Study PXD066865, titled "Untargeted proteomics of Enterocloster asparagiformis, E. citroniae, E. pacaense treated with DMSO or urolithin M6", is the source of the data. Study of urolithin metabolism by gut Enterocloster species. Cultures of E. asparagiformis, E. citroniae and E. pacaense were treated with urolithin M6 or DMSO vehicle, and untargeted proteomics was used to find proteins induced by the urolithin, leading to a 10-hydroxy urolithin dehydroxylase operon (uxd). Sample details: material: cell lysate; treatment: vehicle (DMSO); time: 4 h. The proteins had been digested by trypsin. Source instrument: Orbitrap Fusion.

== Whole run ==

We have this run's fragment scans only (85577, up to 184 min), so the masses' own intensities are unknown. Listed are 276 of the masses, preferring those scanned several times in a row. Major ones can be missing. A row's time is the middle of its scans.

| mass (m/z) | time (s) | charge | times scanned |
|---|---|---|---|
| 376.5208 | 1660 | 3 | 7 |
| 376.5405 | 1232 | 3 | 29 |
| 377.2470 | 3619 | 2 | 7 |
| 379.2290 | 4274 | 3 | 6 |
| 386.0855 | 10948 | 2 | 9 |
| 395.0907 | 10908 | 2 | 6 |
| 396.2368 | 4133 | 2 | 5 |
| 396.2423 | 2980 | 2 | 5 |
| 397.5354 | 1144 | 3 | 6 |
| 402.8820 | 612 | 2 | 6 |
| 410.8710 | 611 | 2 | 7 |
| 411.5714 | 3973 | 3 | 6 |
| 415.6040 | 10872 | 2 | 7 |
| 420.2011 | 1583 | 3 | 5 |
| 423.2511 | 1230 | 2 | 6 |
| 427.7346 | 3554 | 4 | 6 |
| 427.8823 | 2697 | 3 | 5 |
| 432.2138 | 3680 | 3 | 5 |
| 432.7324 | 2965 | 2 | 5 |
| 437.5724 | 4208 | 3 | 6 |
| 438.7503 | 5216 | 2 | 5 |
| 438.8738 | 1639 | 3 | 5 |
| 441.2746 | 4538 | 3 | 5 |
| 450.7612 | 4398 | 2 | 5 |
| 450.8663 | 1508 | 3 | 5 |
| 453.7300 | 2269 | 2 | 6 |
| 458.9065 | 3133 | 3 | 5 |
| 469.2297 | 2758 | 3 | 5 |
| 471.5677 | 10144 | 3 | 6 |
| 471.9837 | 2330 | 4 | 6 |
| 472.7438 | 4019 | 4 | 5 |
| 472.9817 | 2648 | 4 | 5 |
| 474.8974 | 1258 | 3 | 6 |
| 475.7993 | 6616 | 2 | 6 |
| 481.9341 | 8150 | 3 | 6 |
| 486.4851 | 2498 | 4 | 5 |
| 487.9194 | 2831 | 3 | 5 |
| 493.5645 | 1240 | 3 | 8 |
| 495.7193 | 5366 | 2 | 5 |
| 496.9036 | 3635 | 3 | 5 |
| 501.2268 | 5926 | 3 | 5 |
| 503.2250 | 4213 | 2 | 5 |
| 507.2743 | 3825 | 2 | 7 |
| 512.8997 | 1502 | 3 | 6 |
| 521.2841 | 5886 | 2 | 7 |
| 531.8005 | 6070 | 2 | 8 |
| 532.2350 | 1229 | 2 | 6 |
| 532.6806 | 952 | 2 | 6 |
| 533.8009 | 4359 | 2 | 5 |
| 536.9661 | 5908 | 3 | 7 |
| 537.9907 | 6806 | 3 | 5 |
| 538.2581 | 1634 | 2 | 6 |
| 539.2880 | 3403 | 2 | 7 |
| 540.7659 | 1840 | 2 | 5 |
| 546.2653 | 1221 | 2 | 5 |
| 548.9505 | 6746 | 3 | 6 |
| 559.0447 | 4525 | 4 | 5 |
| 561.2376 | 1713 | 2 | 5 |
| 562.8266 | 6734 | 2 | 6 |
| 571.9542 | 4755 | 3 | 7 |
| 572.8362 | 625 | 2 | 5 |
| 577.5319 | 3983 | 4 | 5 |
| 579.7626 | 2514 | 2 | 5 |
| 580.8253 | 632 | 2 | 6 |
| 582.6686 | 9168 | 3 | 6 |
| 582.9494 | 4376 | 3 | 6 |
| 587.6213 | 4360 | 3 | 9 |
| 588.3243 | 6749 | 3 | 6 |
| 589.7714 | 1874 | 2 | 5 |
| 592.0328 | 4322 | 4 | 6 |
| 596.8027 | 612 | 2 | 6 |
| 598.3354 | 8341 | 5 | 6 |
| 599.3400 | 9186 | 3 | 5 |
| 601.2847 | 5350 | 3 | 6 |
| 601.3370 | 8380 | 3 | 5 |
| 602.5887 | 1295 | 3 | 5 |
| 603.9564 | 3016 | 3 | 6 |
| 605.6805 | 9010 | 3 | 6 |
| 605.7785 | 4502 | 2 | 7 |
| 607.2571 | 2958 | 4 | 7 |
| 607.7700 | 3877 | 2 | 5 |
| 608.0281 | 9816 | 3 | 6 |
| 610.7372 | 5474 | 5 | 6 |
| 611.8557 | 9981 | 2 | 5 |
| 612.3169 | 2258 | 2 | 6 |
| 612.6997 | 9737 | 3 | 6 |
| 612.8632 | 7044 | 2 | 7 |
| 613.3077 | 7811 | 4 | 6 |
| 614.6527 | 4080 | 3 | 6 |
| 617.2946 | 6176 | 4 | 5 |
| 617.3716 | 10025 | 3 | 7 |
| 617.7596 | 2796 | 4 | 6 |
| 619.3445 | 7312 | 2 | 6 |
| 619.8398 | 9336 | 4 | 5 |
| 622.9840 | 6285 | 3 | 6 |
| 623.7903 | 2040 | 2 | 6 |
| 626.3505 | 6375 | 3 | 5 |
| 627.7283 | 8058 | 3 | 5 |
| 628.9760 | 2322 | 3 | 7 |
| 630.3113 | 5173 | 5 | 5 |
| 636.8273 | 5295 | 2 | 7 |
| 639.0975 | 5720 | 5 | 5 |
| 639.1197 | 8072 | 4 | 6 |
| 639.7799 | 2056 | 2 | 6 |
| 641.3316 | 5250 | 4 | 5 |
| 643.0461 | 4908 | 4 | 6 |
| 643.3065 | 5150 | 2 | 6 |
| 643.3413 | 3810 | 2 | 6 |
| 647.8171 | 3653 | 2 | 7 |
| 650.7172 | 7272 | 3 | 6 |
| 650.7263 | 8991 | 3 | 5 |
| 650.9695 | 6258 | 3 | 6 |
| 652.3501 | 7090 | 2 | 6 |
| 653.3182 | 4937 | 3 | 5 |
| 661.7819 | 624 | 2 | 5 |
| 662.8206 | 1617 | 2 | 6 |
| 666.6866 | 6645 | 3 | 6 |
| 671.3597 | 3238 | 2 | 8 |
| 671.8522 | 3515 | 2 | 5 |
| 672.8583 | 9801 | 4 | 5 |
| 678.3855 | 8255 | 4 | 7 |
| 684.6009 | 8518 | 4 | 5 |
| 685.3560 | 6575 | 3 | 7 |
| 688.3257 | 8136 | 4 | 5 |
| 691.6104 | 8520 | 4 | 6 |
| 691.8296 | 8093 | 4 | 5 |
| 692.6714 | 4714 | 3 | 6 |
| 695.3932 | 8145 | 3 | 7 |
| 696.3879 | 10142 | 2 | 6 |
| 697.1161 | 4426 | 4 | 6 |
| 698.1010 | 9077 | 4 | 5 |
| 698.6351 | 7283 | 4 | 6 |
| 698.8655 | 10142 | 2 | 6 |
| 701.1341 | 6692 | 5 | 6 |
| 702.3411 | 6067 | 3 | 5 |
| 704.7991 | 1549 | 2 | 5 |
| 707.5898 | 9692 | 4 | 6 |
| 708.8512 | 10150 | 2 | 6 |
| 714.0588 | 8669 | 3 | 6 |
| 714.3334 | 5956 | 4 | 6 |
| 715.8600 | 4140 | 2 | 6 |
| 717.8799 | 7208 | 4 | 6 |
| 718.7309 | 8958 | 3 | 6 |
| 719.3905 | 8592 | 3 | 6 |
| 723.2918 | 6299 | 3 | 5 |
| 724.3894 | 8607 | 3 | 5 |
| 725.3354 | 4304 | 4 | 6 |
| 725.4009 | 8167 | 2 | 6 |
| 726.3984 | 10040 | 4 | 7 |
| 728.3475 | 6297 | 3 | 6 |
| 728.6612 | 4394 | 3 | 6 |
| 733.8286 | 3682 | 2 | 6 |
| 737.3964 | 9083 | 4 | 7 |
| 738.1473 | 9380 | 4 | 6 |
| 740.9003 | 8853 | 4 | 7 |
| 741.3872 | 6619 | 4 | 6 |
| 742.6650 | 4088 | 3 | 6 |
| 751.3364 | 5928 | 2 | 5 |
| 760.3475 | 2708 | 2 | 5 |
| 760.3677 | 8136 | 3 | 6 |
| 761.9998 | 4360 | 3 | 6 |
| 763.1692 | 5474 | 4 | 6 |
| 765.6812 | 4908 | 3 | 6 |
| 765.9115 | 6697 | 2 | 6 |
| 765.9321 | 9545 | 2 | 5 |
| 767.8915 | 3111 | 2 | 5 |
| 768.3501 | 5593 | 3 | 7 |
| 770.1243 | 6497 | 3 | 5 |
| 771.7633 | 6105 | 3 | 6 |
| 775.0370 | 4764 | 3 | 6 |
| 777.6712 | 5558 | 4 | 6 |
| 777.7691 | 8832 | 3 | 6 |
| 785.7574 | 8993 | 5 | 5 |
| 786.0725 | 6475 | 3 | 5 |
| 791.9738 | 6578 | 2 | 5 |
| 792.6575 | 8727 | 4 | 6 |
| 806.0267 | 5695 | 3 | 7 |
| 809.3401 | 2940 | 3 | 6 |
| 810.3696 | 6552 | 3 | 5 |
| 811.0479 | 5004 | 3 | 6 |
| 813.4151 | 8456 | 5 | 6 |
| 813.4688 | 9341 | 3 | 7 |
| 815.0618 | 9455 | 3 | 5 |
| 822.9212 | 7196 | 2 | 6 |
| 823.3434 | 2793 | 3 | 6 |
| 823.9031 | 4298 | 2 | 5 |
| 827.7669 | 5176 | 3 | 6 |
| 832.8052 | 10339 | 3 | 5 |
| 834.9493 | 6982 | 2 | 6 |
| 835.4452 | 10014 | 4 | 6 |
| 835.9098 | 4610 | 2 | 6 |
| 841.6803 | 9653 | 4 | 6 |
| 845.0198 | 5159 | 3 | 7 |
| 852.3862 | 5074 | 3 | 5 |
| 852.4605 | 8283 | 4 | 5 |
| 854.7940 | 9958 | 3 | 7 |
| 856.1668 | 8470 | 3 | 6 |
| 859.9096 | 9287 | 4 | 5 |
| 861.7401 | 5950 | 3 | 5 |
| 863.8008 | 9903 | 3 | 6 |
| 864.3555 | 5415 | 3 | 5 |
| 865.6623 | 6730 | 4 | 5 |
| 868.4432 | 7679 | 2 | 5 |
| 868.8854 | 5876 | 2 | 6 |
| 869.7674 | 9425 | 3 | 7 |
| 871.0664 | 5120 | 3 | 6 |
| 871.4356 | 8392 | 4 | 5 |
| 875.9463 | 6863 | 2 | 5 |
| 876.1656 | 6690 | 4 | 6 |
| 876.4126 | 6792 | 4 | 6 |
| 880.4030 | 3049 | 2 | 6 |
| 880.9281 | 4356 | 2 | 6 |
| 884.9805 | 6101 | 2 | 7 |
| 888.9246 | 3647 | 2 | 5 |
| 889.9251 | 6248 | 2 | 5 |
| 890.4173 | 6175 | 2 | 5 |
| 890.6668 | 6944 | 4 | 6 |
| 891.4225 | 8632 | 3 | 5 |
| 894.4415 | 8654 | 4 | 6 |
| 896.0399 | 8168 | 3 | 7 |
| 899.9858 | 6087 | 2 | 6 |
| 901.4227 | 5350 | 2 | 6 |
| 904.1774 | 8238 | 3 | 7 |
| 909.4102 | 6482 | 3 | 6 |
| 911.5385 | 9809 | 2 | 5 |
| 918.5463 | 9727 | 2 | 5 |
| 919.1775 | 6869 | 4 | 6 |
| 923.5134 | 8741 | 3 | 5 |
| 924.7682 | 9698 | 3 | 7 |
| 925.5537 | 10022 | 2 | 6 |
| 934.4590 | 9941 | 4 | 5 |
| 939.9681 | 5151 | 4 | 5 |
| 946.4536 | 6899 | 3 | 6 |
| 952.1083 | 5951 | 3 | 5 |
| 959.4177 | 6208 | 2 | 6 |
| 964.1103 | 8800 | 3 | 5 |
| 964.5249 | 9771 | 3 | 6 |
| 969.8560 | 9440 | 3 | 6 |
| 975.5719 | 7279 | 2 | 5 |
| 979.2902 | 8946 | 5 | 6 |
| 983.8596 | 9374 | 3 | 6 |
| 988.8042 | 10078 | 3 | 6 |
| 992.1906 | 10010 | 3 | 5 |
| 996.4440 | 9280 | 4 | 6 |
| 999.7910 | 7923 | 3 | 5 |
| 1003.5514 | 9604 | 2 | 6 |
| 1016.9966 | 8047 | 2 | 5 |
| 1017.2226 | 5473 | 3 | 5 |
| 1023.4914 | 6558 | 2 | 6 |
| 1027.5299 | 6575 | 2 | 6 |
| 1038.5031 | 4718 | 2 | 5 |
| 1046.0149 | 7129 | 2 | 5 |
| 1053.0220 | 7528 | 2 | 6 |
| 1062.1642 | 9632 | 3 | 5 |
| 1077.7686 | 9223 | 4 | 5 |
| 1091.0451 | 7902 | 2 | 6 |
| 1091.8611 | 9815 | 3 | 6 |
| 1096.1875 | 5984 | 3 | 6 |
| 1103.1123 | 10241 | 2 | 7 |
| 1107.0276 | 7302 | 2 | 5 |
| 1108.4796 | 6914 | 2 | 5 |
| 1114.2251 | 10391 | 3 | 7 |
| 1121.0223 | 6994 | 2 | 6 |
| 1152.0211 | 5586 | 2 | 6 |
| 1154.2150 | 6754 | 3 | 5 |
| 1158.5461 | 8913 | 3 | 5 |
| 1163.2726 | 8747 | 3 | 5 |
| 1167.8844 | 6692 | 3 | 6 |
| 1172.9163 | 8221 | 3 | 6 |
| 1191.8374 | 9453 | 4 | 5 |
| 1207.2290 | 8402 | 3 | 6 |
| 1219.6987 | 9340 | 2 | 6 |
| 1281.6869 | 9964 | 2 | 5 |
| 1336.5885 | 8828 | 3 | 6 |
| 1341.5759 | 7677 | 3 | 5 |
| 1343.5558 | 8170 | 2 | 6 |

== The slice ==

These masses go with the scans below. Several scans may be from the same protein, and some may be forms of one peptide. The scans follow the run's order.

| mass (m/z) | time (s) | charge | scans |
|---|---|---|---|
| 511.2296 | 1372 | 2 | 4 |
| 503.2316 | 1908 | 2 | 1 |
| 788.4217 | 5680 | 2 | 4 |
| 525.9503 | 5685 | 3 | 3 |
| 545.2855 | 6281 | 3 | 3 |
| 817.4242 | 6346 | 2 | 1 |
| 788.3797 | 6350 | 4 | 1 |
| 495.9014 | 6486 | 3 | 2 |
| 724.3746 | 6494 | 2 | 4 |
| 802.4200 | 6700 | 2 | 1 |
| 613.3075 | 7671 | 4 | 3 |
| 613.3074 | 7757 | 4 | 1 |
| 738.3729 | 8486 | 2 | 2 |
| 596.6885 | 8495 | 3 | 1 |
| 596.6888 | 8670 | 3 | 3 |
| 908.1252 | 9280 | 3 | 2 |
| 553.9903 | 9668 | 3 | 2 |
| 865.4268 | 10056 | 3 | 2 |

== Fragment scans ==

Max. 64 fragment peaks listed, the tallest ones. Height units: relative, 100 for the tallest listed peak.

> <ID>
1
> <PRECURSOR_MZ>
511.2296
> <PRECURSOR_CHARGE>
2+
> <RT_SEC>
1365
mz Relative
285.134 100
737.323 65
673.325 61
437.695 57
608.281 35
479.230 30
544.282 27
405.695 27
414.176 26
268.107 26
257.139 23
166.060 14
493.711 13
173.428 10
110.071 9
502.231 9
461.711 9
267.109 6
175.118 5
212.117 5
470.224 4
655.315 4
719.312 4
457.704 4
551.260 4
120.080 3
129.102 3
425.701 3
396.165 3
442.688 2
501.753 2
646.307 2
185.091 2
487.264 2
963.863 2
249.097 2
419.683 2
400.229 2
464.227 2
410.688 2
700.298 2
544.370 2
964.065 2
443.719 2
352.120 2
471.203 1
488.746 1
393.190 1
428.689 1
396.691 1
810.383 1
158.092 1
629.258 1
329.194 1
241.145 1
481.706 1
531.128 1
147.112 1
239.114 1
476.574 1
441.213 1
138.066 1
Peaks accounted for: 175.118 y1+ | 393.190 y3+ | 464.227 y4+ | 551.260 y5+ | 608.281 y6+ | 737.323 y7+ | 437.695 y8++ | 285.134 b2+ | 414.176 b3+ | 700.298 b7+ | 158.092 y1-NH3+ | 329.194 y3-CH4SO+ | 400.229 y4-CH4SO+ | 487.264 y5-CH4SO+ | 544.282 y6-CH4SO+ | 673.325 y7-CH4SO+ | 719.312 y7-H2O+ | 810.383 y8-CH4SO+ | 405.695 y8-CH4SO++ | 428.689 y8-H2O++ | 396.165 b3-H2O+ | 257.139 a2+ | 479.230 parent-CH4SO++ | 239.114 int. HE-CO | 249.097 int. HE-H2O | 267.109 int. HE | 110.071 imm. H | 120.080 imm. F
Peptide candidates: {"FHEGSAAM[Oxidation]R": "almost certain, 99%"}
Protein: Pyruvate, phosphate dikinase (ppdK, A0A3E2VQK9, Enterocloster citroniae)

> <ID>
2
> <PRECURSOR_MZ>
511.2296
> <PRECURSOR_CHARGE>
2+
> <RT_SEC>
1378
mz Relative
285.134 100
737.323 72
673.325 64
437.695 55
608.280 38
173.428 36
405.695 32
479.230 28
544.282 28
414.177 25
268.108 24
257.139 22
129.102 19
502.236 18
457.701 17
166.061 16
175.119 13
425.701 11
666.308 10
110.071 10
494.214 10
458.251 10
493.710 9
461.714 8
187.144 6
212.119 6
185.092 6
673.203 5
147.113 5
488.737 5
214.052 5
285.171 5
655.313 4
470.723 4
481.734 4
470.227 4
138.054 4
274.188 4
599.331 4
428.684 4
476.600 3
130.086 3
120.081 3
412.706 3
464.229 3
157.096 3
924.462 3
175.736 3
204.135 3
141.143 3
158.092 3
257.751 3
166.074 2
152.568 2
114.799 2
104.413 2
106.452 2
The same precursor as scan 1 and at about the same time. Recurring here: scan 1's b2+, b3+, y1+, y4+, y6+, y7+ and y8++.
Peaks accounted for: 175.119 y1+ | 464.229 y4+ | 608.280 y6+ | 737.323 y7+ | 437.695 y8++ | 285.134 b2+ | 414.177 b3+ | 158.092 y1-NH3+ | 544.282 y6-CH4SO+ | 673.325 y7-CH4SO+ | 405.695 y8-CH4SO++ | 257.139 a2+ | 479.230 parent-CH4SO++ | 110.071 imm. H | 120.081 imm. F
Peptide candidates: {"FHEGSAAM[Oxidation]R": "almost certain, 99%"}
Protein: Pyruvate, phosphate dikinase (ppdK, A0A3E2VQK9, Enterocloster citroniae)

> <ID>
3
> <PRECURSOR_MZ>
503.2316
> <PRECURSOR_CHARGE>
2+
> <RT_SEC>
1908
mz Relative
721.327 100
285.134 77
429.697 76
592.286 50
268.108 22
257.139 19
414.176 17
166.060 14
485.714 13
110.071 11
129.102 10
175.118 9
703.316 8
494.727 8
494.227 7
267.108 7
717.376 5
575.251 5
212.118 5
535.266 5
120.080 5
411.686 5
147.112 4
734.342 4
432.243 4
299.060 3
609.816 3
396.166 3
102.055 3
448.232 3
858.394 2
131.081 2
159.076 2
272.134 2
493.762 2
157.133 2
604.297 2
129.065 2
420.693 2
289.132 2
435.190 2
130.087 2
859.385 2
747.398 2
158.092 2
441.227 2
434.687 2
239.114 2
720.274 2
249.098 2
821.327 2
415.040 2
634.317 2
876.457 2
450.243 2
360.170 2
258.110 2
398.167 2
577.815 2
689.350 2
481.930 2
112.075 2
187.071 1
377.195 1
Against scan 1, this peptide measures about 16.00 Da lighter. Shared peaks include scan 1's b2+, b3+ and y1+. Moved by the same mass: scan 1's y3+ to 377.195, y4+ to 448.232, y5+ to 535.266, y6+ to 592.286, y7+ to 721.327.
Peaks accounted for: 175.118 y1+ | 377.195 y3+ | 448.232 y4+ | 535.266 y5+ | 592.286 y6+ | 721.327 y7+ | 858.394 y8+ | 429.697 y8++ | 285.134 b2+ | 414.176 b3+ | 158.092 y1-NH3+ | 289.132 y2-NH3+ | 360.170 y3-NH3+ | 703.316 y7-H2O+ | 420.693 y8-H2O++ | 396.166 b3-H2O+ | 257.139 a2+ | 494.227 parent-H2O++ | 131.081 int. SA-CO | 159.076 int. SA | 187.071 int. EG | 239.114 int. HE-CO | 249.098 int. HE-H2O | 267.108 int. HE | 102.055 imm. E | 110.071 imm. H | 120.080 imm. F | 494.727 parent-H2O++ iso1
Peptide candidates: {"FHEGSAAMR": "almost certain, 99%"}
Protein: Pyruvate, phosphate dikinase (ppdK, A0A3E2VQK9, Enterocloster citroniae)

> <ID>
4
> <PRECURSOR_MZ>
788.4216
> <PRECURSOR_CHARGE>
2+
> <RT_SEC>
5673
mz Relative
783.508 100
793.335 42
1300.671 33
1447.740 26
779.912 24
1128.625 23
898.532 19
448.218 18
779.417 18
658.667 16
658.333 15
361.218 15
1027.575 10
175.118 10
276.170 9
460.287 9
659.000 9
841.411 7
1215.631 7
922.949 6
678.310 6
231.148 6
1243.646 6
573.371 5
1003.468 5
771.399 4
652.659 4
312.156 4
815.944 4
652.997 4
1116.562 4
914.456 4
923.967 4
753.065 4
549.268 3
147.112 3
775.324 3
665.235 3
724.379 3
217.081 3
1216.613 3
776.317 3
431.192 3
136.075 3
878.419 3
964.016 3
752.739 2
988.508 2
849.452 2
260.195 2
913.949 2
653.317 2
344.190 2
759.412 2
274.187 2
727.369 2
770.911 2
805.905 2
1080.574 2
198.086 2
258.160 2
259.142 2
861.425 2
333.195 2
Peaks accounted for: 175.118 y1+ | 274.187 y2+ | 361.218 y3+ | 460.287 y4+ | 573.371 y5+ | 783.508 y7+ | 898.532 y8+ | 1027.575 y9+ | 1128.625 y10+ | 1243.646 y11+ | 1300.671 y12+ | 1447.740 y13+ | 724.379 y13++ | 276.170 b2+ | 333.195 b3+ | 448.218 b4+ | 549.268 b5+ | 678.310 b6+ | 793.335 b7+ | 1003.468 b9+ | 1116.562 b10+ | 1215.631 b11+ | 344.190 y3-NH3+ | 258.160 b2-H2O+ | 259.142 b2-NH3+ | 431.192 b4-NH3+ | 775.324 b7-H2O+ | 776.317 b7-NH3+ | 779.417 parent-H2O++ | 779.912 parent-NH3++ | 217.081 int. DT
Peptide candidates: {"KFGDTEDPLLVSVR": "almost certain, 99%"}
Protein: Pyruvate, phosphate dikinase (ppdK, A0A3E2VQK9, Enterocloster citroniae)

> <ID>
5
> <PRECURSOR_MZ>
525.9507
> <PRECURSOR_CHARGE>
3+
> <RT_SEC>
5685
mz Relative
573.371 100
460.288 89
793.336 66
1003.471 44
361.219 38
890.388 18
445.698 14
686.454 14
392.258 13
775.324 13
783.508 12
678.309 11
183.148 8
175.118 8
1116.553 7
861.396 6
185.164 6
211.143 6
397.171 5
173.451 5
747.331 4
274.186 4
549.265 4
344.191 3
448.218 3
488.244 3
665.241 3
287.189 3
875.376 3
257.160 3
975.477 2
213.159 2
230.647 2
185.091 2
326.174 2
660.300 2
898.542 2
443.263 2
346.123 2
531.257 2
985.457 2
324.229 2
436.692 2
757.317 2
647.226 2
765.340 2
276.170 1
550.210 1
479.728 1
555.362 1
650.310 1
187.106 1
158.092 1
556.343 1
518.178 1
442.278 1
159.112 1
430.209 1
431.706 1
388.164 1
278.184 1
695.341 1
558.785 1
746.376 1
The same neutral mass as scan 4, in a different charge state and at about the same time. Shared peaks include scan 4's b10+, y1+, y2+, y3+, y4+, y5+, y7+ and y8+.
Peaks accounted for: 175.118 y1+ | 274.186 y2+ | 361.219 y3+ | 460.288 y4+ | 230.647 y4++ | 573.371 y5+ | 287.189 y5++ | 686.454 y6+ | 783.508 y7+ | 392.258 y7++ | 898.542 y8+ | 276.170 b2+ | 448.218 b4+ | 549.265 b5+ | 678.309 b6+ | 793.336 b7+ | 397.171 b7++ | 890.388 b8+ | 445.698 b8++ | 1003.471 b9+ | 1116.553 b10+ | 558.785 b10++ | 158.092 y1-NH3+ | 257.160 y2-NH3+ | 344.191 y3-NH3+ | 442.278 y4-H2O+ | 443.263 y4-NH3+ | 555.362 y5-H2O+ | 556.343 y5-NH3+ | 278.184 y5-H2O++ | 430.209 b4-H2O+ | 531.257 b5-H2O+ | 660.300 b6-H2O+ | 775.324 b7-H2O+ | 388.164 b7-H2O++ | 436.692 b8-H2O++ | 985.457 b9-H2O+ | 650.310 a6+ | 765.340 a7+ | 975.477 a9+ | 159.112 int. VS-CO | 183.148 int. PL-CO | 185.164 int. LV-CO | 187.106 int. VS | 211.143 int. PL | 213.159 int. LV | 324.229 int. PLL | 346.123 int. DTE
Peptide candidates: {"KFGDTEDPLLVSVR": "almost certain, 99%"}
Protein: Pyruvate, phosphate dikinase (ppdK, A0A3E2VQK9, Enterocloster citroniae)

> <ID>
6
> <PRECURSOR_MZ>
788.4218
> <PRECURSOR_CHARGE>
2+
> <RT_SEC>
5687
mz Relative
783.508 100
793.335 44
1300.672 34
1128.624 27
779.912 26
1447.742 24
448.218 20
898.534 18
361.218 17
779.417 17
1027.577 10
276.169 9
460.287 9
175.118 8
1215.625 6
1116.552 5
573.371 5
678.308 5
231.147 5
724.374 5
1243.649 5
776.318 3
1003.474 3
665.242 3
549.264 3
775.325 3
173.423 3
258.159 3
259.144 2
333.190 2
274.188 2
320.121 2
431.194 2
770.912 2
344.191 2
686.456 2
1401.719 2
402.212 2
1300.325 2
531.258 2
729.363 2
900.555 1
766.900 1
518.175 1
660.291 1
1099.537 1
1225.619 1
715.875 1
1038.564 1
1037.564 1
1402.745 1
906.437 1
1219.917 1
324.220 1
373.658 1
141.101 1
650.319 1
Same precursor as scan 4 and at about the same time. Shared peaks include that scan's y7+, y8+, y9+, y10+, y11+, y12+, y13+ and y13++.
Peaks accounted for: 175.118 y1+ | 274.188 y2+ | 361.218 y3+ | 460.287 y4+ | 573.371 y5+ | 686.456 y6+ | 783.508 y7+ | 898.534 y8+ | 1027.577 y9+ | 1128.624 y10+ | 1243.649 y11+ | 1300.672 y12+ | 1447.742 y13+ | 724.374 y13++ | 276.169 b2+ | 333.190 b3+ | 448.218 b4+ | 549.264 b5+ | 678.308 b6+ | 793.335 b7+ | 1003.474 b9+ | 1116.552 b10+ | 1215.625 b11+ | 1401.719 b13+ | 344.191 y3-NH3+ | 258.159 b2-H2O+ | 259.144 b2-NH3+ | 431.194 b4-NH3+ | 531.258 b5-H2O+ | 660.291 b6-H2O+ | 775.325 b7-H2O+ | 1099.537 b10-NH3+ | 779.417 parent-H2O++ | 779.912 parent-NH3++ | 320.121 int. FGD
Peptide candidates: {"KFGDTEDPLLVSVR": "almost certain, 99%"}
Protein: Pyruvate, phosphate dikinase (ppdK, A0A3E2VQK9, Enterocloster citroniae)

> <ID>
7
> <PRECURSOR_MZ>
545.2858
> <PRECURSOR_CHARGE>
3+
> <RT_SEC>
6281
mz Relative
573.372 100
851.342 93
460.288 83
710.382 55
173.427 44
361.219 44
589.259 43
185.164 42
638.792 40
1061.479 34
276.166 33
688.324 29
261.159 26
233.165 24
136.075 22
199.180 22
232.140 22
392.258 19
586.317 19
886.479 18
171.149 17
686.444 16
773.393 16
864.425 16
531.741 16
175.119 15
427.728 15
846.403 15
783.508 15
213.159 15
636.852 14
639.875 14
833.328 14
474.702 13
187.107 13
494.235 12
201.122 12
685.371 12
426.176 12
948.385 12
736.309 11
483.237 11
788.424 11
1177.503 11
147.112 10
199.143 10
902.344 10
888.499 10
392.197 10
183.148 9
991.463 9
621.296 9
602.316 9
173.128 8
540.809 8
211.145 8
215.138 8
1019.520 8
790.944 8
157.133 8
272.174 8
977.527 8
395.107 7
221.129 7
Compared with scan 5, this peptide measures about 58.01 Da heavier. Shared peaks include that scan's y1+, y3+, y4+, y5+, y7+ and y7++. Moved by the same mass, divided by the ion's charge: scan 5's b6+ to 736.309, b7+ to 851.342, b7++ to 426.176, b8++ to 474.702, b9+ to 1061.479.
Peaks accounted for: 175.119 y1+ | 361.219 y3+ | 460.288 y4+ | 573.372 y5+ | 783.508 y7+ | 392.258 y7++ | 736.309 b6+ | 851.342 b7+ | 426.176 b7++ | 474.702 b8++ | 1061.479 b9+ | 589.259 b5-H2O+ | 833.328 b7-H2O+ | 183.148 int. PL-CO | 185.164 int. LV-CO | 187.107 int. VS | 211.145 int. PL | 213.159 int. LV
Peptide candidates: {"K[Carboxymethyl]FGDTEDPLLVSVR": "more likely than not, 75%", "something unlisted": "less likely, 25%"}
Protein: Pyruvate, phosphate dikinase (ppdK, A0A3E2VQK9, Enterocloster citroniae), if the peptide is right

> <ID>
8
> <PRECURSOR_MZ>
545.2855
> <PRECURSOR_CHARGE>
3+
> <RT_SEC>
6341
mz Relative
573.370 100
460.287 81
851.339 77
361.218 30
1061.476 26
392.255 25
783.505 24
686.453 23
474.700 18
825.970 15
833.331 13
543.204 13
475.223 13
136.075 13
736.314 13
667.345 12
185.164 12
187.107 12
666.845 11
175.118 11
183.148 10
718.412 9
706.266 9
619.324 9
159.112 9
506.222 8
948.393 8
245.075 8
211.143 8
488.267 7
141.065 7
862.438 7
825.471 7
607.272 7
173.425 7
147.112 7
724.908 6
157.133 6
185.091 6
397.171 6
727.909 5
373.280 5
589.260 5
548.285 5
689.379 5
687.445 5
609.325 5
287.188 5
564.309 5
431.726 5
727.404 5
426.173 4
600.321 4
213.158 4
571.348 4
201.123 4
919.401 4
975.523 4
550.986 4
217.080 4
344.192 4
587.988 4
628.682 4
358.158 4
Relative to scan 5, the neutral mass is about 58.00 Da heavier. Recurring here: that scan's y1+, y3+, y4+, y5+, y5++, y6+, y7+ and y7++. Shifted by that mass, divided by the ion's charge: scan 5's b4+ to 506.222, b5+ to 607.272, b6+ to 736.314, b7+ to 851.339, b7++ to 426.173.
Peaks accounted for: 175.118 y1+ | 361.218 y3+ | 460.287 y4+ | 573.370 y5+ | 287.188 y5++ | 686.453 y6+ | 783.505 y7+ | 392.255 y7++ | 506.222 b4+ | 607.272 b5+ | 736.314 b6+ | 851.339 b7+ | 426.173 b7++ | 948.393 b8+ | 474.700 b8++ | 1061.476 b9+ | 344.192 y3-NH3+ | 589.260 b5-H2O+ | 833.331 b7-H2O+ | 159.112 a1+ | 183.148 int. PL-CO | 185.164 int. LV-CO | 187.107 int. VS | 211.143 int. PL | 213.158 int. LV | 217.080 int. DT | 245.075 int. ED
Peptide candidates: {"K[Carboxymethyl]FGDTEDPLLVSVR": "more likely than not, 75%", "something unlisted": "less likely, 25%"}
Protein: Pyruvate, phosphate dikinase (ppdK, A0A3E2VQK9, Enterocloster citroniae), if the peptide is right

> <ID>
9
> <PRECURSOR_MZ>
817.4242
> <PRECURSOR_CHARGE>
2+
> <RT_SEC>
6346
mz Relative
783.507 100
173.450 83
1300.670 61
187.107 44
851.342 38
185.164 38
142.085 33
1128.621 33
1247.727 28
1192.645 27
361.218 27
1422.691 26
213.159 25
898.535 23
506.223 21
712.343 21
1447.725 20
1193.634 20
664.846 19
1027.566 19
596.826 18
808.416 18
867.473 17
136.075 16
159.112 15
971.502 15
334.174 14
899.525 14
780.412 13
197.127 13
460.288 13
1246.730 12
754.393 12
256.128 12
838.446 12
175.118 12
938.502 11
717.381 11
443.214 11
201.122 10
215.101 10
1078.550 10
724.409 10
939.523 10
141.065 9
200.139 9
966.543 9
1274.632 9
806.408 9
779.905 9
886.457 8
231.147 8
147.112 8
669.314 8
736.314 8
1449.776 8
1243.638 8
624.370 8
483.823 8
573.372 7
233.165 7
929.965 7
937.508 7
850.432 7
Against scan 5, this peptide measures about 58.00 Da heavier. The peaks in common include scan 5's y1+, y3+, y4+, y5+, y7+ and y8+. Moved by the same mass: that scan's b2+ to 334.174, b4+ to 506.223, b6+ to 736.314, b7+ to 851.342.
Peaks accounted for: 175.118 y1+ | 361.218 y3+ | 460.288 y4+ | 573.372 y5+ | 783.507 y7+ | 898.535 y8+ | 1027.566 y9+ | 1128.621 y10+ | 1243.638 y11+ | 1300.670 y12+ | 1447.725 y13+ | 334.174 b2+ | 506.223 b4+ | 736.314 b6+ | 851.342 b7+ | 159.112 a1+ | 808.416 parent-H2O++
Peptide candidates: {"K[Carboxymethyl]FGDTEDPLLVSVR": "more likely than not, 75%", "something unlisted": "less likely, 25%"}
Protein: Pyruvate, phosphate dikinase (ppdK, A0A3E2VQK9, Enterocloster citroniae), if the peptide is right

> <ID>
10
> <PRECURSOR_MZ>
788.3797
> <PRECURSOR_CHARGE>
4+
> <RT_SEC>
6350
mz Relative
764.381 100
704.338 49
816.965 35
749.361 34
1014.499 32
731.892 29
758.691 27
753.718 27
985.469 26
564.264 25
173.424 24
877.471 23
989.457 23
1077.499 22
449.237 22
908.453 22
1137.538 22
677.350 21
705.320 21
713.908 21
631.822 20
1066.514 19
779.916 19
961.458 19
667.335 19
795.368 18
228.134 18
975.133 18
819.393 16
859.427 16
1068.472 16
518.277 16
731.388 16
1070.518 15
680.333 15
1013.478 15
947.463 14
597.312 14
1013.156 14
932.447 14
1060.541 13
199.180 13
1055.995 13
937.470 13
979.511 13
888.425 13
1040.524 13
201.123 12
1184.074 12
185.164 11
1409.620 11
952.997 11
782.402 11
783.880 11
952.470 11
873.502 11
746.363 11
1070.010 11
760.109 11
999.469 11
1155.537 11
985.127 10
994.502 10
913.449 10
Peaks accounted for: 449.237 y5+ | 564.264 y6+ | 677.350 y7+ | 764.381 y8+ | 877.471 y9+ | 1040.524 y10+ | 1155.537 y11+ | 932.447 y17++ | 989.457 y19++ | 1184.074 y22++ | 975.133 y27+++ | 1013.156 y28+++ | 760.109 y28++++ | 228.134 b2+ | 1060.541 b9+ | 1055.995 b19++ | 704.338 b19+++ | 1137.538 b20++ | 758.691 b20+++ | 746.363 y8-H2O+ | 667.335 b6-H2O+ | 961.458 b17-NH3++ | 783.880 parent-H2O++++
Peptide candidates: {"INEEAKVFELGGHTFHEGDYISLDGSTGK": "highly likely, 90%"}
Protein: a variant or close relative of Pyruvate, phosphate dikinase (ppdK, A0A3E2VQK9, Enterocloster citroniae)

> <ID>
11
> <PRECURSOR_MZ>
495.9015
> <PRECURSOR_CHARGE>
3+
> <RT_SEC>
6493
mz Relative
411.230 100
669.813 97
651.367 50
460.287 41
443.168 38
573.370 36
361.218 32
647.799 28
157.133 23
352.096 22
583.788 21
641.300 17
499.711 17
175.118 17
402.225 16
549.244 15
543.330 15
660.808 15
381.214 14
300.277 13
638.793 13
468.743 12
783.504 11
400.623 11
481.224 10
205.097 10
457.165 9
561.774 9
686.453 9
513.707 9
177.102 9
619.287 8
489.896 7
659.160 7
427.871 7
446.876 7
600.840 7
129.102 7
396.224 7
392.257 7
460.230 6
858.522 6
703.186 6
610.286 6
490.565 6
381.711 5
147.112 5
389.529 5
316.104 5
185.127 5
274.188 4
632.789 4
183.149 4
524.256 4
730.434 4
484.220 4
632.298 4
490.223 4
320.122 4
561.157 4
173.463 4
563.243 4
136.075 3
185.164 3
Relative to scan 4, this peptide measures about 90.15 Da lighter. Recurring here: that scan's y1+, y2+, y3+, y4+, y5+ and y7+. Moved by the same mass: that scan's b7+ to 703.186 (b6+ here).
Peaks accounted for: 175.118 y1+ | 274.188 y2+ | 361.218 y3+ | 460.287 y4+ | 573.370 y5+ | 686.453 y6+ | 783.504 y7+ | 392.257 y7++ | 468.743 y8++ | 583.788 y10++ | 389.529 y10+++ | 641.300 y11++ | 427.871 y11+++ | 669.813 y12++ | 446.876 y12+++ | 205.097 b2+ | 320.122 b3+ | 703.186 b6+ | 460.230 y8-NH3++ | 524.256 y9-H2O++ | 632.298 y11-H2O++ | 632.789 y11-NH3++ | 660.808 y12-H2O++ | 177.102 a2+ | 489.896 parent-H2O+++ | 490.223 parent-NH3+++
Peptide candidates: {"FGDTEDPLLVSVR, carrying a calcium ion in place of two protons (+37.947 Da) at an undetermined site": "highly likely, 90%"}
Protein: Pyruvate, phosphate dikinase (ppdK, A0A3E2VQK9, Enterocloster citroniae)

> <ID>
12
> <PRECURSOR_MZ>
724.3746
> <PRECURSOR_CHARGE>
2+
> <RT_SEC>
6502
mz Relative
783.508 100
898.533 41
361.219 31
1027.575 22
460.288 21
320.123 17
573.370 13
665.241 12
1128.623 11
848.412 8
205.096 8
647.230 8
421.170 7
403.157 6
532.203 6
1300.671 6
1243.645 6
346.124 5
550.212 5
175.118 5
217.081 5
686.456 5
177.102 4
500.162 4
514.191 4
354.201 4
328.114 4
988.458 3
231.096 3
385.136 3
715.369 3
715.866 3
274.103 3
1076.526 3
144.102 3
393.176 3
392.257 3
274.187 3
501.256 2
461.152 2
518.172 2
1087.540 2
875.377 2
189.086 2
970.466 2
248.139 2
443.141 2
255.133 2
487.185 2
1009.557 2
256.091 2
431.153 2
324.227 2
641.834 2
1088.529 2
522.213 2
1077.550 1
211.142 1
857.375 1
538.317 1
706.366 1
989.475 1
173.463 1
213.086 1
Relative to scan 11, this peptide measures about 37.95 Da lighter. The peaks in common include that scan's y1+, y2+, y3+, y4+, y5+, y6+, y7+ and y7++. Shifted by that mass: that scan's b6+ to 665.241.
Peaks accounted for: 175.118 y1+ | 274.187 y2+ | 361.219 y3+ | 460.288 y4+ | 573.370 y5+ | 686.456 y6+ | 783.508 y7+ | 392.257 y7++ | 898.533 y8+ | 1027.575 y9+ | 1128.623 y10+ | 1243.645 y11+ | 1300.671 y12+ | 205.096 b2+ | 320.123 b3+ | 421.170 b4+ | 550.212 b5+ | 665.241 b6+ | 875.377 b8+ | 988.458 b9+ | 1009.557 y9-H2O+ | 641.834 y12-H2O++ | 403.157 b4-H2O+ | 532.203 b5-H2O+ | 647.230 b6-H2O+ | 177.102 a2+ | 393.176 a4+ | 715.369 parent-H2O++ | 715.866 parent-NH3++ | 189.086 int. DT-CO | 211.142 int. PL | 213.086 int. DP | 217.081 int. DT | 231.096 int. TE | 256.091 int. GDT-H2O | 274.103 int. GDT | 324.227 int. PLL | 328.114 int. DTE-H2O | 346.124 int. DTE | 461.152 int. DTED
Peptide candidates: {"FGDTEDPLLVSVR": "almost certain, 99%"}
Protein: Pyruvate, phosphate dikinase (ppdK, A0A3E2VQK9, Enterocloster citroniae)

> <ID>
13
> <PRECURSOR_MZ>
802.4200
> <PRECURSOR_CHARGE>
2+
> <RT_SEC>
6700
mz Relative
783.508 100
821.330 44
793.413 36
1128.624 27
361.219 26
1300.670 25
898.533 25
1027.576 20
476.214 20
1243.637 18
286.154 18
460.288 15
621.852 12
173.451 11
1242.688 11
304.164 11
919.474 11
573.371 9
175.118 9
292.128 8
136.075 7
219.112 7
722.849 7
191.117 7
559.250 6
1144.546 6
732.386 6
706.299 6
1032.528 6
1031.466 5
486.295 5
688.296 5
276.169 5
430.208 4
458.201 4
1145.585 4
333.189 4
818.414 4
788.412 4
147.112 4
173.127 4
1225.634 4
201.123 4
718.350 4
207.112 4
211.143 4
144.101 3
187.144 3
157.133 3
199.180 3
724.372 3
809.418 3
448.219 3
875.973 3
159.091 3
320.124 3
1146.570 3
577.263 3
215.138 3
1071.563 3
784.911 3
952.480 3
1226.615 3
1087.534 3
Against scan 5, the neutral mass is about 28.00 Da heavier. Recurring here: scan 5's y1+, y3+, y4+, y5+, y7+ and y8+. Moved by the same mass: that scan's b2+ to 304.164, b4+ to 476.214, b5+ to 577.263, b6+ to 706.299, b7+ to 821.330.
Peaks accounted for: 175.118 y1+ | 361.219 y3+ | 460.288 y4+ | 573.371 y5+ | 783.508 y7+ | 898.533 y8+ | 1027.576 y9+ | 1128.624 y10+ | 1300.670 y12+ | 724.372 y13++ | 304.164 b2+ | 476.214 b4+ | 577.263 b5+ | 706.299 b6+ | 821.330 b7+ | 1031.466 b9+ | 1144.546 b10+ | 286.154 b2-H2O+ | 458.201 b4-H2O+ | 559.250 b5-H2O+ | 688.296 b6-H2O+ | 276.169 a2+ | 333.189 a3+ | 448.219 a4+ | 793.413 parent-H2O++ | 211.143 int. PL | 320.124 int. FGD
Peptide candidates: {"[Formyl]-KFGDTEDPLLVSVR": "more likely than not, 80%", "K[Formyl]FGDTEDPLLVSVR": "less likely, 10%"}
Too few site-determining ions to place the modification firmly.
Protein: Pyruvate, phosphate dikinase (ppdK, A0A3E2VQK9, Enterocloster citroniae)

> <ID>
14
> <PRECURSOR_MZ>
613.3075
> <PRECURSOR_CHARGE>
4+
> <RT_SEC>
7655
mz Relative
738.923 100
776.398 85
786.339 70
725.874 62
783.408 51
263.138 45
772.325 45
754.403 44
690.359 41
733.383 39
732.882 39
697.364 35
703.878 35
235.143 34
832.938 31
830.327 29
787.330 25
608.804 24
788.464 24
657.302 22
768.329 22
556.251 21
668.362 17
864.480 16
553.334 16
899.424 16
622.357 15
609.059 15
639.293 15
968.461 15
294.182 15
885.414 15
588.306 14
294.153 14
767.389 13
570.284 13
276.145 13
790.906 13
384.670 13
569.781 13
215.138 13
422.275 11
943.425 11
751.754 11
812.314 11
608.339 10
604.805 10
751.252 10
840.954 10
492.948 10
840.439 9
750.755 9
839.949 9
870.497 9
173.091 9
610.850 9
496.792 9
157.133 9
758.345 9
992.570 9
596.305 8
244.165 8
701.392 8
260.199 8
Peaks accounted for: no assignments
Peptide candidates: unassigned

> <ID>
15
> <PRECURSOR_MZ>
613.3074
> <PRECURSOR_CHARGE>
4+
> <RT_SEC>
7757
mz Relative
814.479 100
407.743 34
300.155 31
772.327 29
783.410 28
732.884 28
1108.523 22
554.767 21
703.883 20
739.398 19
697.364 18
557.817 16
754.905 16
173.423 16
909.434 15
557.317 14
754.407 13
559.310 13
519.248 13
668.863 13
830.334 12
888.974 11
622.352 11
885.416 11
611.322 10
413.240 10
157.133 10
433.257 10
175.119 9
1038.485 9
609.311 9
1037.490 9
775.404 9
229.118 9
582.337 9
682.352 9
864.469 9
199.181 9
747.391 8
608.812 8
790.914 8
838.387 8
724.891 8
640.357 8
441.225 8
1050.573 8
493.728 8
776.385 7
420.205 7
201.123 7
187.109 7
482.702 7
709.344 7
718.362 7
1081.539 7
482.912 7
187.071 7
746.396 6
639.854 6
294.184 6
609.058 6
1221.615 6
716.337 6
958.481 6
Peaks accounted for: 294.184 y2+ | 622.352 y5+ | 864.469 y7+ | 1050.573 y8+ | 582.337 y9++ | 639.854 y10++ | 697.364 y11++ | 732.884 y12++ | 783.410 y13++ | 441.225 b4+ | 772.327 b7+ | 885.416 b8+ | 493.728 b9++ | 608.812 parent-H2O++++ | 609.058 parent-NH3++++ | 609.311 parent-NH3++++ iso1 | 640.357 y10++ iso1
Peptide candidates: {"GVHFDTDLTADDLK[Carboxymethyl]ELAEKFK": "more likely than not, 70%", "something unlisted": "less likely, 30%"}
Protein: a variant or close relative of Pyruvate, phosphate dikinase (ppdK, A0A3E2VQK9, Enterocloster citroniae), if the peptide is right

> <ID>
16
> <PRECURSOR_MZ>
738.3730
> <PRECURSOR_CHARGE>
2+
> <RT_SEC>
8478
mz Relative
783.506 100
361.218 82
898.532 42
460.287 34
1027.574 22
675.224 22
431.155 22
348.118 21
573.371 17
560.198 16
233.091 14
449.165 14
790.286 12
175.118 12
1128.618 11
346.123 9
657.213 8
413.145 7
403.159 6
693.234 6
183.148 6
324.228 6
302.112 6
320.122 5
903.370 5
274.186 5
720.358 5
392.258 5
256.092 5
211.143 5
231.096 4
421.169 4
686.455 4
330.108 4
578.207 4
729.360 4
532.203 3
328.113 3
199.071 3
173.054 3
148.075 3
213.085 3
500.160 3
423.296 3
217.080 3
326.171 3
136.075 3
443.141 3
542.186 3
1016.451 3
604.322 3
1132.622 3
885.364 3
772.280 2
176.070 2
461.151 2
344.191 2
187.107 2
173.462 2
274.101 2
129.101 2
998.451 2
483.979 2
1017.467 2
Against scan 12, the neutral mass is about 28.00 Da heavier. Shared peaks include that scan's y4+, y5+, y6+, y7+, y7++, y8+, y9+ and y10+. Moved by the same mass: scan 12's b2+ to 233.091, b3+ to 348.118, b4+ to 449.165, b5+ to 578.207, b6+ to 693.234.
Peaks accounted for: 175.118 y1+ | 274.186 y2+ | 361.218 y3+ | 460.287 y4+ | 573.371 y5+ | 686.455 y6+ | 783.506 y7+ | 392.258 y7++ | 898.532 y8+ | 1027.574 y9+ | 1128.618 y10+ | 176.070 b1+ | 233.091 b2+ | 348.118 b3+ | 449.165 b4+ | 578.207 b5+ | 693.234 b6+ | 790.286 b7+ | 903.370 b8+ | 1016.451 b9+ | 344.191 y3-NH3+ | 330.108 b3-H2O+ | 431.155 b4-H2O+ | 560.198 b5-H2O+ | 675.224 b6-H2O+ | 772.280 b7-H2O+ | 885.364 b8-H2O+ | 998.451 b9-H2O+ | 148.075 a1+ | 320.122 a3+ | 421.169 a4+ | 729.360 parent-H2O++ | 173.054 int. GD | 183.148 int. PL-CO | 187.107 int. VS | 199.071 int. DT-H2O | 211.143 int. PL | 213.085 int. DP | 217.080 int. DT | 231.096 int. TE | 256.092 int. GDT-H2O | 274.101 int. GDT | 324.228 int. PLL | 326.171 int. DPL | 328.113 int. DTE-H2O | 346.123 int. DTE | 423.296 int. PLLV | 461.151 int. DTED
Peptide candidates: {"[Formyl]-FGDTEDPLLVSVR": "more likely than not, 80%", "something unlisted": "less likely, 20%"}
Protein: Pyruvate, phosphate dikinase (ppdK, A0A3E2VQK9, Enterocloster citroniae), if the peptide is right

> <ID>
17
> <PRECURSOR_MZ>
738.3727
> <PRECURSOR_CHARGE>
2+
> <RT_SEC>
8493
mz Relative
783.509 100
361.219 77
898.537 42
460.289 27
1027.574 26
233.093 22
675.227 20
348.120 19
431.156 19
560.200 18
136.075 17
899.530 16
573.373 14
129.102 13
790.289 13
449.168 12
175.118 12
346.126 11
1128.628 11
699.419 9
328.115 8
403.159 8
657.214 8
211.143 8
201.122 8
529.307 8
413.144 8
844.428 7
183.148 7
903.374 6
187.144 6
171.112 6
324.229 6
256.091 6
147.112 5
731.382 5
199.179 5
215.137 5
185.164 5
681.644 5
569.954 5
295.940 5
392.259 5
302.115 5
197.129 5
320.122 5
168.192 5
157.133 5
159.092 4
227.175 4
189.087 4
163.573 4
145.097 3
Relative to scan 12, this peptide measures about 28.00 Da heavier. Recurring here: scan 12's y3+, y4+, y5+, y7+, y7++, y8+, y9+ and y10+. Shifted by that mass: scan 12's b2+ to 233.093, b3+ to 348.120, b4+ to 449.168, b8+ to 903.374.
Peaks accounted for: 175.118 y1+ | 361.219 y3+ | 460.289 y4+ | 573.373 y5+ | 783.509 y7+ | 392.259 y7++ | 898.537 y8+ | 1027.574 y9+ | 1128.628 y10+ | 233.093 b2+ | 348.120 b3+ | 449.168 b4+ | 790.289 b7+ | 903.374 b8+ | 431.156 b4-H2O+ | 560.200 b5-H2O+ | 675.227 b6-H2O+ | 320.122 a3+ | 183.148 int. PL-CO | 199.179 int. LL-CO | 211.143 int. PL | 227.175 int. LL | 324.229 int. PLL | 328.115 int. DTE-H2O | 346.126 int. DTE
Peptide candidates: {"[Formyl]-FGDTEDPLLVSVR": "highly likely, 85%", "something unlisted": "less likely, 15%"}
Protein: Pyruvate, phosphate dikinase (ppdK, A0A3E2VQK9, Enterocloster citroniae)

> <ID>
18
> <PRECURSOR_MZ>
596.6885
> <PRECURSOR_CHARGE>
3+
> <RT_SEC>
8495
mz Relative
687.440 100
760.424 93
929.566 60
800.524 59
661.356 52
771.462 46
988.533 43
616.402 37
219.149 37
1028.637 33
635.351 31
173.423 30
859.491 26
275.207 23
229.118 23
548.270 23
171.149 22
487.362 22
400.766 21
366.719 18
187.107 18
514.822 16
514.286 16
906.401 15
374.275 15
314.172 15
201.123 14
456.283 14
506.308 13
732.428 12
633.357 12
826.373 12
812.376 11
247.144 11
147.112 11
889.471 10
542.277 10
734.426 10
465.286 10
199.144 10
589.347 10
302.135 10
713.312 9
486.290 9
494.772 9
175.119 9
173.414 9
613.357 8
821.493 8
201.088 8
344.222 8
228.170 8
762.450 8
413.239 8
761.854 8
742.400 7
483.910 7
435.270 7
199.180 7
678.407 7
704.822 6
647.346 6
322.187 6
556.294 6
Peaks accounted for: 147.112 y1+ | 275.207 y2+ | 374.275 y3+ | 487.362 y4+ | 616.402 y5+ | 687.440 y6+ | 344.222 y6++ | 800.524 y7+ | 400.766 y7++ | 929.566 y8+ | 465.286 y8++ | 1028.637 y9+ | 514.822 y9++ | 678.407 y12++ | 771.462 y13++ | 247.144 b2+ | 548.270 b4+ | 661.356 b5+ | 760.424 b6+ | 859.491 b7+ | 988.533 b8+ | 494.772 b8++ | 456.283 y8-H2O++ | 506.308 y9-NH3++ | 762.450 y13-H2O++ | 219.149 a2+ | 633.357 a5+ | 732.428 a6+ | 171.149 int. VV-CO | 199.144 int. VV | 201.088 int. AE | 201.123 int. DI-CO | 228.170 int. VK | 229.118 int. DI | 302.135 int. K[Carboxymethyl]D | 314.172 int. EIA | 413.239 int. VEIA | 514.286 int. VK[Carboxymethyl]DI
Peptide candidates: {"FVK[Carboxymethyl]DIVVEIAELVKK": "more likely than not, 75%", "something unlisted": "less likely, 25%"}
Protein: a variant or close relative of Pyruvate, phosphate dikinase (ppdK, A0A3E2VQK9, Enterocloster citroniae), if the peptide is right

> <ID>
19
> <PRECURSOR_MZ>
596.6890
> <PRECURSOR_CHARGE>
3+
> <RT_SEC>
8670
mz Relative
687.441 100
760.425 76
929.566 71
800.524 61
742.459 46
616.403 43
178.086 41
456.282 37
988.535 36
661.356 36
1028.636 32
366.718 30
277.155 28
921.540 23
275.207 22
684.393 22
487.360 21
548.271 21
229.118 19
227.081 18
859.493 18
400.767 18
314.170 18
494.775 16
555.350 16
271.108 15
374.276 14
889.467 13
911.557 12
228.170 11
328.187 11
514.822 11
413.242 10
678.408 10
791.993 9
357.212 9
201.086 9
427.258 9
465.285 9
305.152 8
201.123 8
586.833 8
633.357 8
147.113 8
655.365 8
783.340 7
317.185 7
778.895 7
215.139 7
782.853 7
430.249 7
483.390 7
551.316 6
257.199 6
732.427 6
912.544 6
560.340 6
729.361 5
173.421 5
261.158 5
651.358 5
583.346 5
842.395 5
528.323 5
Peaks accounted for: no assignments
Peptide candidates: none found

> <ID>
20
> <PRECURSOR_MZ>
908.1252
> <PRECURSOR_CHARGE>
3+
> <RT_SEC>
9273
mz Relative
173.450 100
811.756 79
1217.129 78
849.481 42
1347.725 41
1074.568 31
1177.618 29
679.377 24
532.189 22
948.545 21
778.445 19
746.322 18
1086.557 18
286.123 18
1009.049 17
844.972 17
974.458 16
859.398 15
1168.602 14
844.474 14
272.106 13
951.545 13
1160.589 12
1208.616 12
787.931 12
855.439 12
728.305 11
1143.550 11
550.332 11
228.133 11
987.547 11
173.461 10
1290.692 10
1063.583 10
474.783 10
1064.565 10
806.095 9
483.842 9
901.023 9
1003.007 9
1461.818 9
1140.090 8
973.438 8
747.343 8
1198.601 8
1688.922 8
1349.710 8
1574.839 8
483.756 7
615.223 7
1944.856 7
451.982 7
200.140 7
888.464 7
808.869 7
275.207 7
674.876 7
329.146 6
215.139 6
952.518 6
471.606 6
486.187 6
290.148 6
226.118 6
Peaks accounted for: 275.207 y2+ | 550.332 y5+ | 679.377 y6+ | 778.445 y7+ | 849.481 y8+ | 948.545 y9+ | 474.783 y9++ | 1063.583 y10+ | 1177.618 y11+ | 1290.692 y12+ | 1347.725 y13+ | 1574.839 y15+ | 787.931 y15++ | 844.474 y16++ | 901.023 y17++ | 951.545 y18++ | 1009.049 y19++ | 1074.568 y20++ | 1140.090 y21++ | 1168.602 y22++ | 1217.129 y23++ | 811.756 y23+++ | 855.439 y24+++ | 1160.589 y11-NH3+ | 1208.616 y23-NH3++ | 272.106 b3-H2O+ | 200.140 int. AK | 215.139 int. TI | 228.133 int. LN | 286.123 int. MPG | 329.146 int. NDV | 532.189 int. PGMMD | 844.972 y16++ iso1
Peptide candidates: {"ASMPGMMDTILNLGLNDVAVEGFAKK": "almost certain, 99%"}
Protein: Pyruvate, phosphate dikinase (ppdK, A0A3E2VQK9, Enterocloster citroniae)

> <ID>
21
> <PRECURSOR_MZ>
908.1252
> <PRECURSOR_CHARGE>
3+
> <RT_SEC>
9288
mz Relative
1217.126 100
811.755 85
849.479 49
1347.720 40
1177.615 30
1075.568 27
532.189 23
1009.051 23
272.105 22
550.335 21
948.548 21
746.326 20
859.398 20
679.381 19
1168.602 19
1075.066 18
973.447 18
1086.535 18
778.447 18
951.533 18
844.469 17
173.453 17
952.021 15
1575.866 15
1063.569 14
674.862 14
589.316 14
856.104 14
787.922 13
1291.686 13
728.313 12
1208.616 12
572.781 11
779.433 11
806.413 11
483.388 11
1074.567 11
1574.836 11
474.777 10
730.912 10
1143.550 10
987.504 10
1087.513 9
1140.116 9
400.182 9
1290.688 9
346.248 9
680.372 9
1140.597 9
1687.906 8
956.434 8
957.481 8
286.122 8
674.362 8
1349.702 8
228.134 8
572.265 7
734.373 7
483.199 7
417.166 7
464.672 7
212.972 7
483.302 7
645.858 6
Same precursor as scan 20 and at about the same time. The peaks in common include that scan's y15++, y16++, y18++, y19++, y20++, y22++, y23++ and y23+++.
Peaks accounted for: 346.248 y3+ | 550.335 y5+ | 679.381 y6+ | 778.447 y7+ | 849.479 y8+ | 948.548 y9+ | 474.777 y9++ | 1063.569 y10+ | 1177.615 y11+ | 589.316 y11++ | 1290.688 y12+ | 645.858 y12++ | 1347.720 y13+ | 674.362 y13++ | 730.912 y14++ | 1574.836 y15+ | 787.922 y15++ | 1687.906 y16+ | 844.469 y16++ | 951.533 y18++ | 1009.051 y19++ | 1074.567 y20++ | 1168.602 y22++ | 1217.126 y23++ | 811.755 y23+++ | 1208.616 y23-NH3++ | 272.105 b3-H2O+ | 228.134 int. LN | 286.122 int. MPG | 400.182 int. GLND | 532.189 int. PGMMD | 1075.066 y20++ iso1 | 1075.568 y20++ iso2 | 1291.686 y12+ iso1
Peptide candidates: {"ASMPGMMDTILNLGLNDVAVEGFAKK": "almost certain, 99%"}
Protein: Pyruvate, phosphate dikinase (ppdK, A0A3E2VQK9, Enterocloster citroniae)

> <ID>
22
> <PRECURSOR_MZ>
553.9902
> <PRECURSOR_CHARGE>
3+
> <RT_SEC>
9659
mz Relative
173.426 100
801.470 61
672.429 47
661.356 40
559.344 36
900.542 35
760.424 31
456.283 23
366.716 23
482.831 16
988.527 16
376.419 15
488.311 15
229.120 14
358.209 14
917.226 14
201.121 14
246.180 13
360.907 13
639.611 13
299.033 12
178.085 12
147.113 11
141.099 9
Peaks accounted for: 147.113 y1+ | 246.180 y2+ | 488.311 y4+ | 559.344 y5+ | 672.429 y6+ | 801.470 y7+ | 900.542 y8+ | 661.356 b5+ | 760.424 b6+ | 988.527 b8+ | 201.121 int. DI-CO | 229.120 int. DI
Peptide candidates: {"FVK[Carboxymethyl]DIVVEIAELVK": "more likely than not, 70%", "something unlisted": "less likely, 30%"}
Protein: a variant or close relative of Pyruvate, phosphate dikinase (ppdK, A0A3E2VQK9, Enterocloster citroniae), if the peptide is right

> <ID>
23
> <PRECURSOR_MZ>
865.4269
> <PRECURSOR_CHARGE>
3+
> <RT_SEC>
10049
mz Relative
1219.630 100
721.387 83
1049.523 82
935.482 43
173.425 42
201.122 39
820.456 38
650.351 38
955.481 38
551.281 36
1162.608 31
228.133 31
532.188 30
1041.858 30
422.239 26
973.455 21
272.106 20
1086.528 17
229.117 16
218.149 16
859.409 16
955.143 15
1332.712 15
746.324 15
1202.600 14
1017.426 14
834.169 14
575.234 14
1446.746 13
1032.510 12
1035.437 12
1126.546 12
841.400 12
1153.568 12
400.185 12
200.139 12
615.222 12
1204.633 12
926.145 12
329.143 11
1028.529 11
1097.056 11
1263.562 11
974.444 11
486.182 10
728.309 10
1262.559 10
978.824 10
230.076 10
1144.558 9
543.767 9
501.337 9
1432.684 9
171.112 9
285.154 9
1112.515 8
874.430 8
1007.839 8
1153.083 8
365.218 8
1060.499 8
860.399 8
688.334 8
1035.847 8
Relative to scan 20, this peptide measures about 128.09 Da lighter. Moved by the same mass: that scan's y5+ to 422.239 (y4+ here), y6+ to 551.281 (y5+ here), y7+ to 650.351 (y6+ here), y8+ to 721.387 (y7+ here), y9+ to 820.456 (y8+ here).
Peaks accounted for: 218.149 y2+ | 365.218 y3+ | 422.239 y4+ | 551.281 y5+ | 650.351 y6+ | 721.387 y7+ | 820.456 y8+ | 935.482 y9+ | 1049.523 y10+ | 1162.608 y11+ | 1219.630 y12+ | 1332.712 y13+ | 1446.746 y14+ | 1153.083 y22++ | 575.234 b6+ | 1035.437 b10+ | 1262.559 b12+ | 200.139 y2-H2O+ | 201.122 y2-NH3+ | 1202.600 y12-NH3+ | 1144.558 y22-NH3++ | 272.106 b3-H2O+ | 1017.426 b10-H2O+ | 171.112 int. LG | 228.133 int. LN | 229.117 int. VE | 230.076 int. ND | 285.154 int. NLG | 329.143 int. NDV | 400.185 int. GLND | 532.188 int. PGMMD | 1263.562 b12+ iso1
Peptide candidates: {"ASMPGMMDTILNLGLNDVAVEGFAK": "almost certain, 99%"}
Protein: Pyruvate, phosphate dikinase (ppdK, A0A3E2VQK9, Enterocloster citroniae)

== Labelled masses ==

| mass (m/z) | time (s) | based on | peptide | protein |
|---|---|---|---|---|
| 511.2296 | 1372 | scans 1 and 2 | FHEGSAAM[Oxidation]R | ppdK |
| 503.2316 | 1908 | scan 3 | FHEGSAAMR | ppdK |
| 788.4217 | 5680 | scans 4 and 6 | KFGDTEDPLLVSVR | ppdK |
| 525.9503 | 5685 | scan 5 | KFGDTEDPLLVSVR | ppdK |
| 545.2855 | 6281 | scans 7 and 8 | K[Carboxymethyl]FGDTEDPLLVSVR (uncertain) | ppdK, if the peptide is right |
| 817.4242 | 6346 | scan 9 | K[Carboxymethyl]FGDTEDPLLVSVR (uncertain) | ppdK, if the peptide is right |
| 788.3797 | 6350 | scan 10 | INEEAKVFELGGHTFHEGDYISLDGSTGK | a variant or close relative of ppdK |
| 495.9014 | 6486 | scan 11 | FGDTEDPLLVSVR with a calcium ion in place of two protons (+37.947 Da); the site is not settled | ppdK |
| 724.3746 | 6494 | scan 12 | FGDTEDPLLVSVR | ppdK |
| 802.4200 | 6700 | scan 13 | [Formyl]-KFGDTEDPLLVSVR (site uncertain) | ppdK |
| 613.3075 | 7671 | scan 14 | unassigned | - |
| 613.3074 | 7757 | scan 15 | GVHFDTDLTADDLK[Carboxymethyl]ELAEKFK (uncertain) | a variant or close relative of ppdK, if the peptide is right |
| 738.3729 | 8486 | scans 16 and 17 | [Formyl]-FGDTEDPLLVSVR | ppdK |
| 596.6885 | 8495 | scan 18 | FVK[Carboxymethyl]DIVVEIAELVKK (uncertain) | a variant or close relative of ppdK, if the peptide is right |
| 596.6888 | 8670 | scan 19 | unassigned | - |
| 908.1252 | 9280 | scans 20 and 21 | ASMPGMMDTILNLGLNDVAVEGFAKK | ppdK |
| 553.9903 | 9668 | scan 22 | FVK[Carboxymethyl]DIVVEIAELVK (uncertain) | a variant or close relative of ppdK, if the peptide is right |
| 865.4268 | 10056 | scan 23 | ASMPGMMDTILNLGLNDVAVEGFAK | ppdK |

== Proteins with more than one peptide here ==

- Scans 1, 2, 3, 4, 5, 6, 10, 11, 12, 13, 17, 20, 21 and 23: 6 peptides of Pyruvate, phosphate dikinase (ppdK, A0A3E2VQK9, Enterocloster citroniae) or of its close relatives. Scans 7, 8, 9, 15, 16, 18 and 22 may belong here too.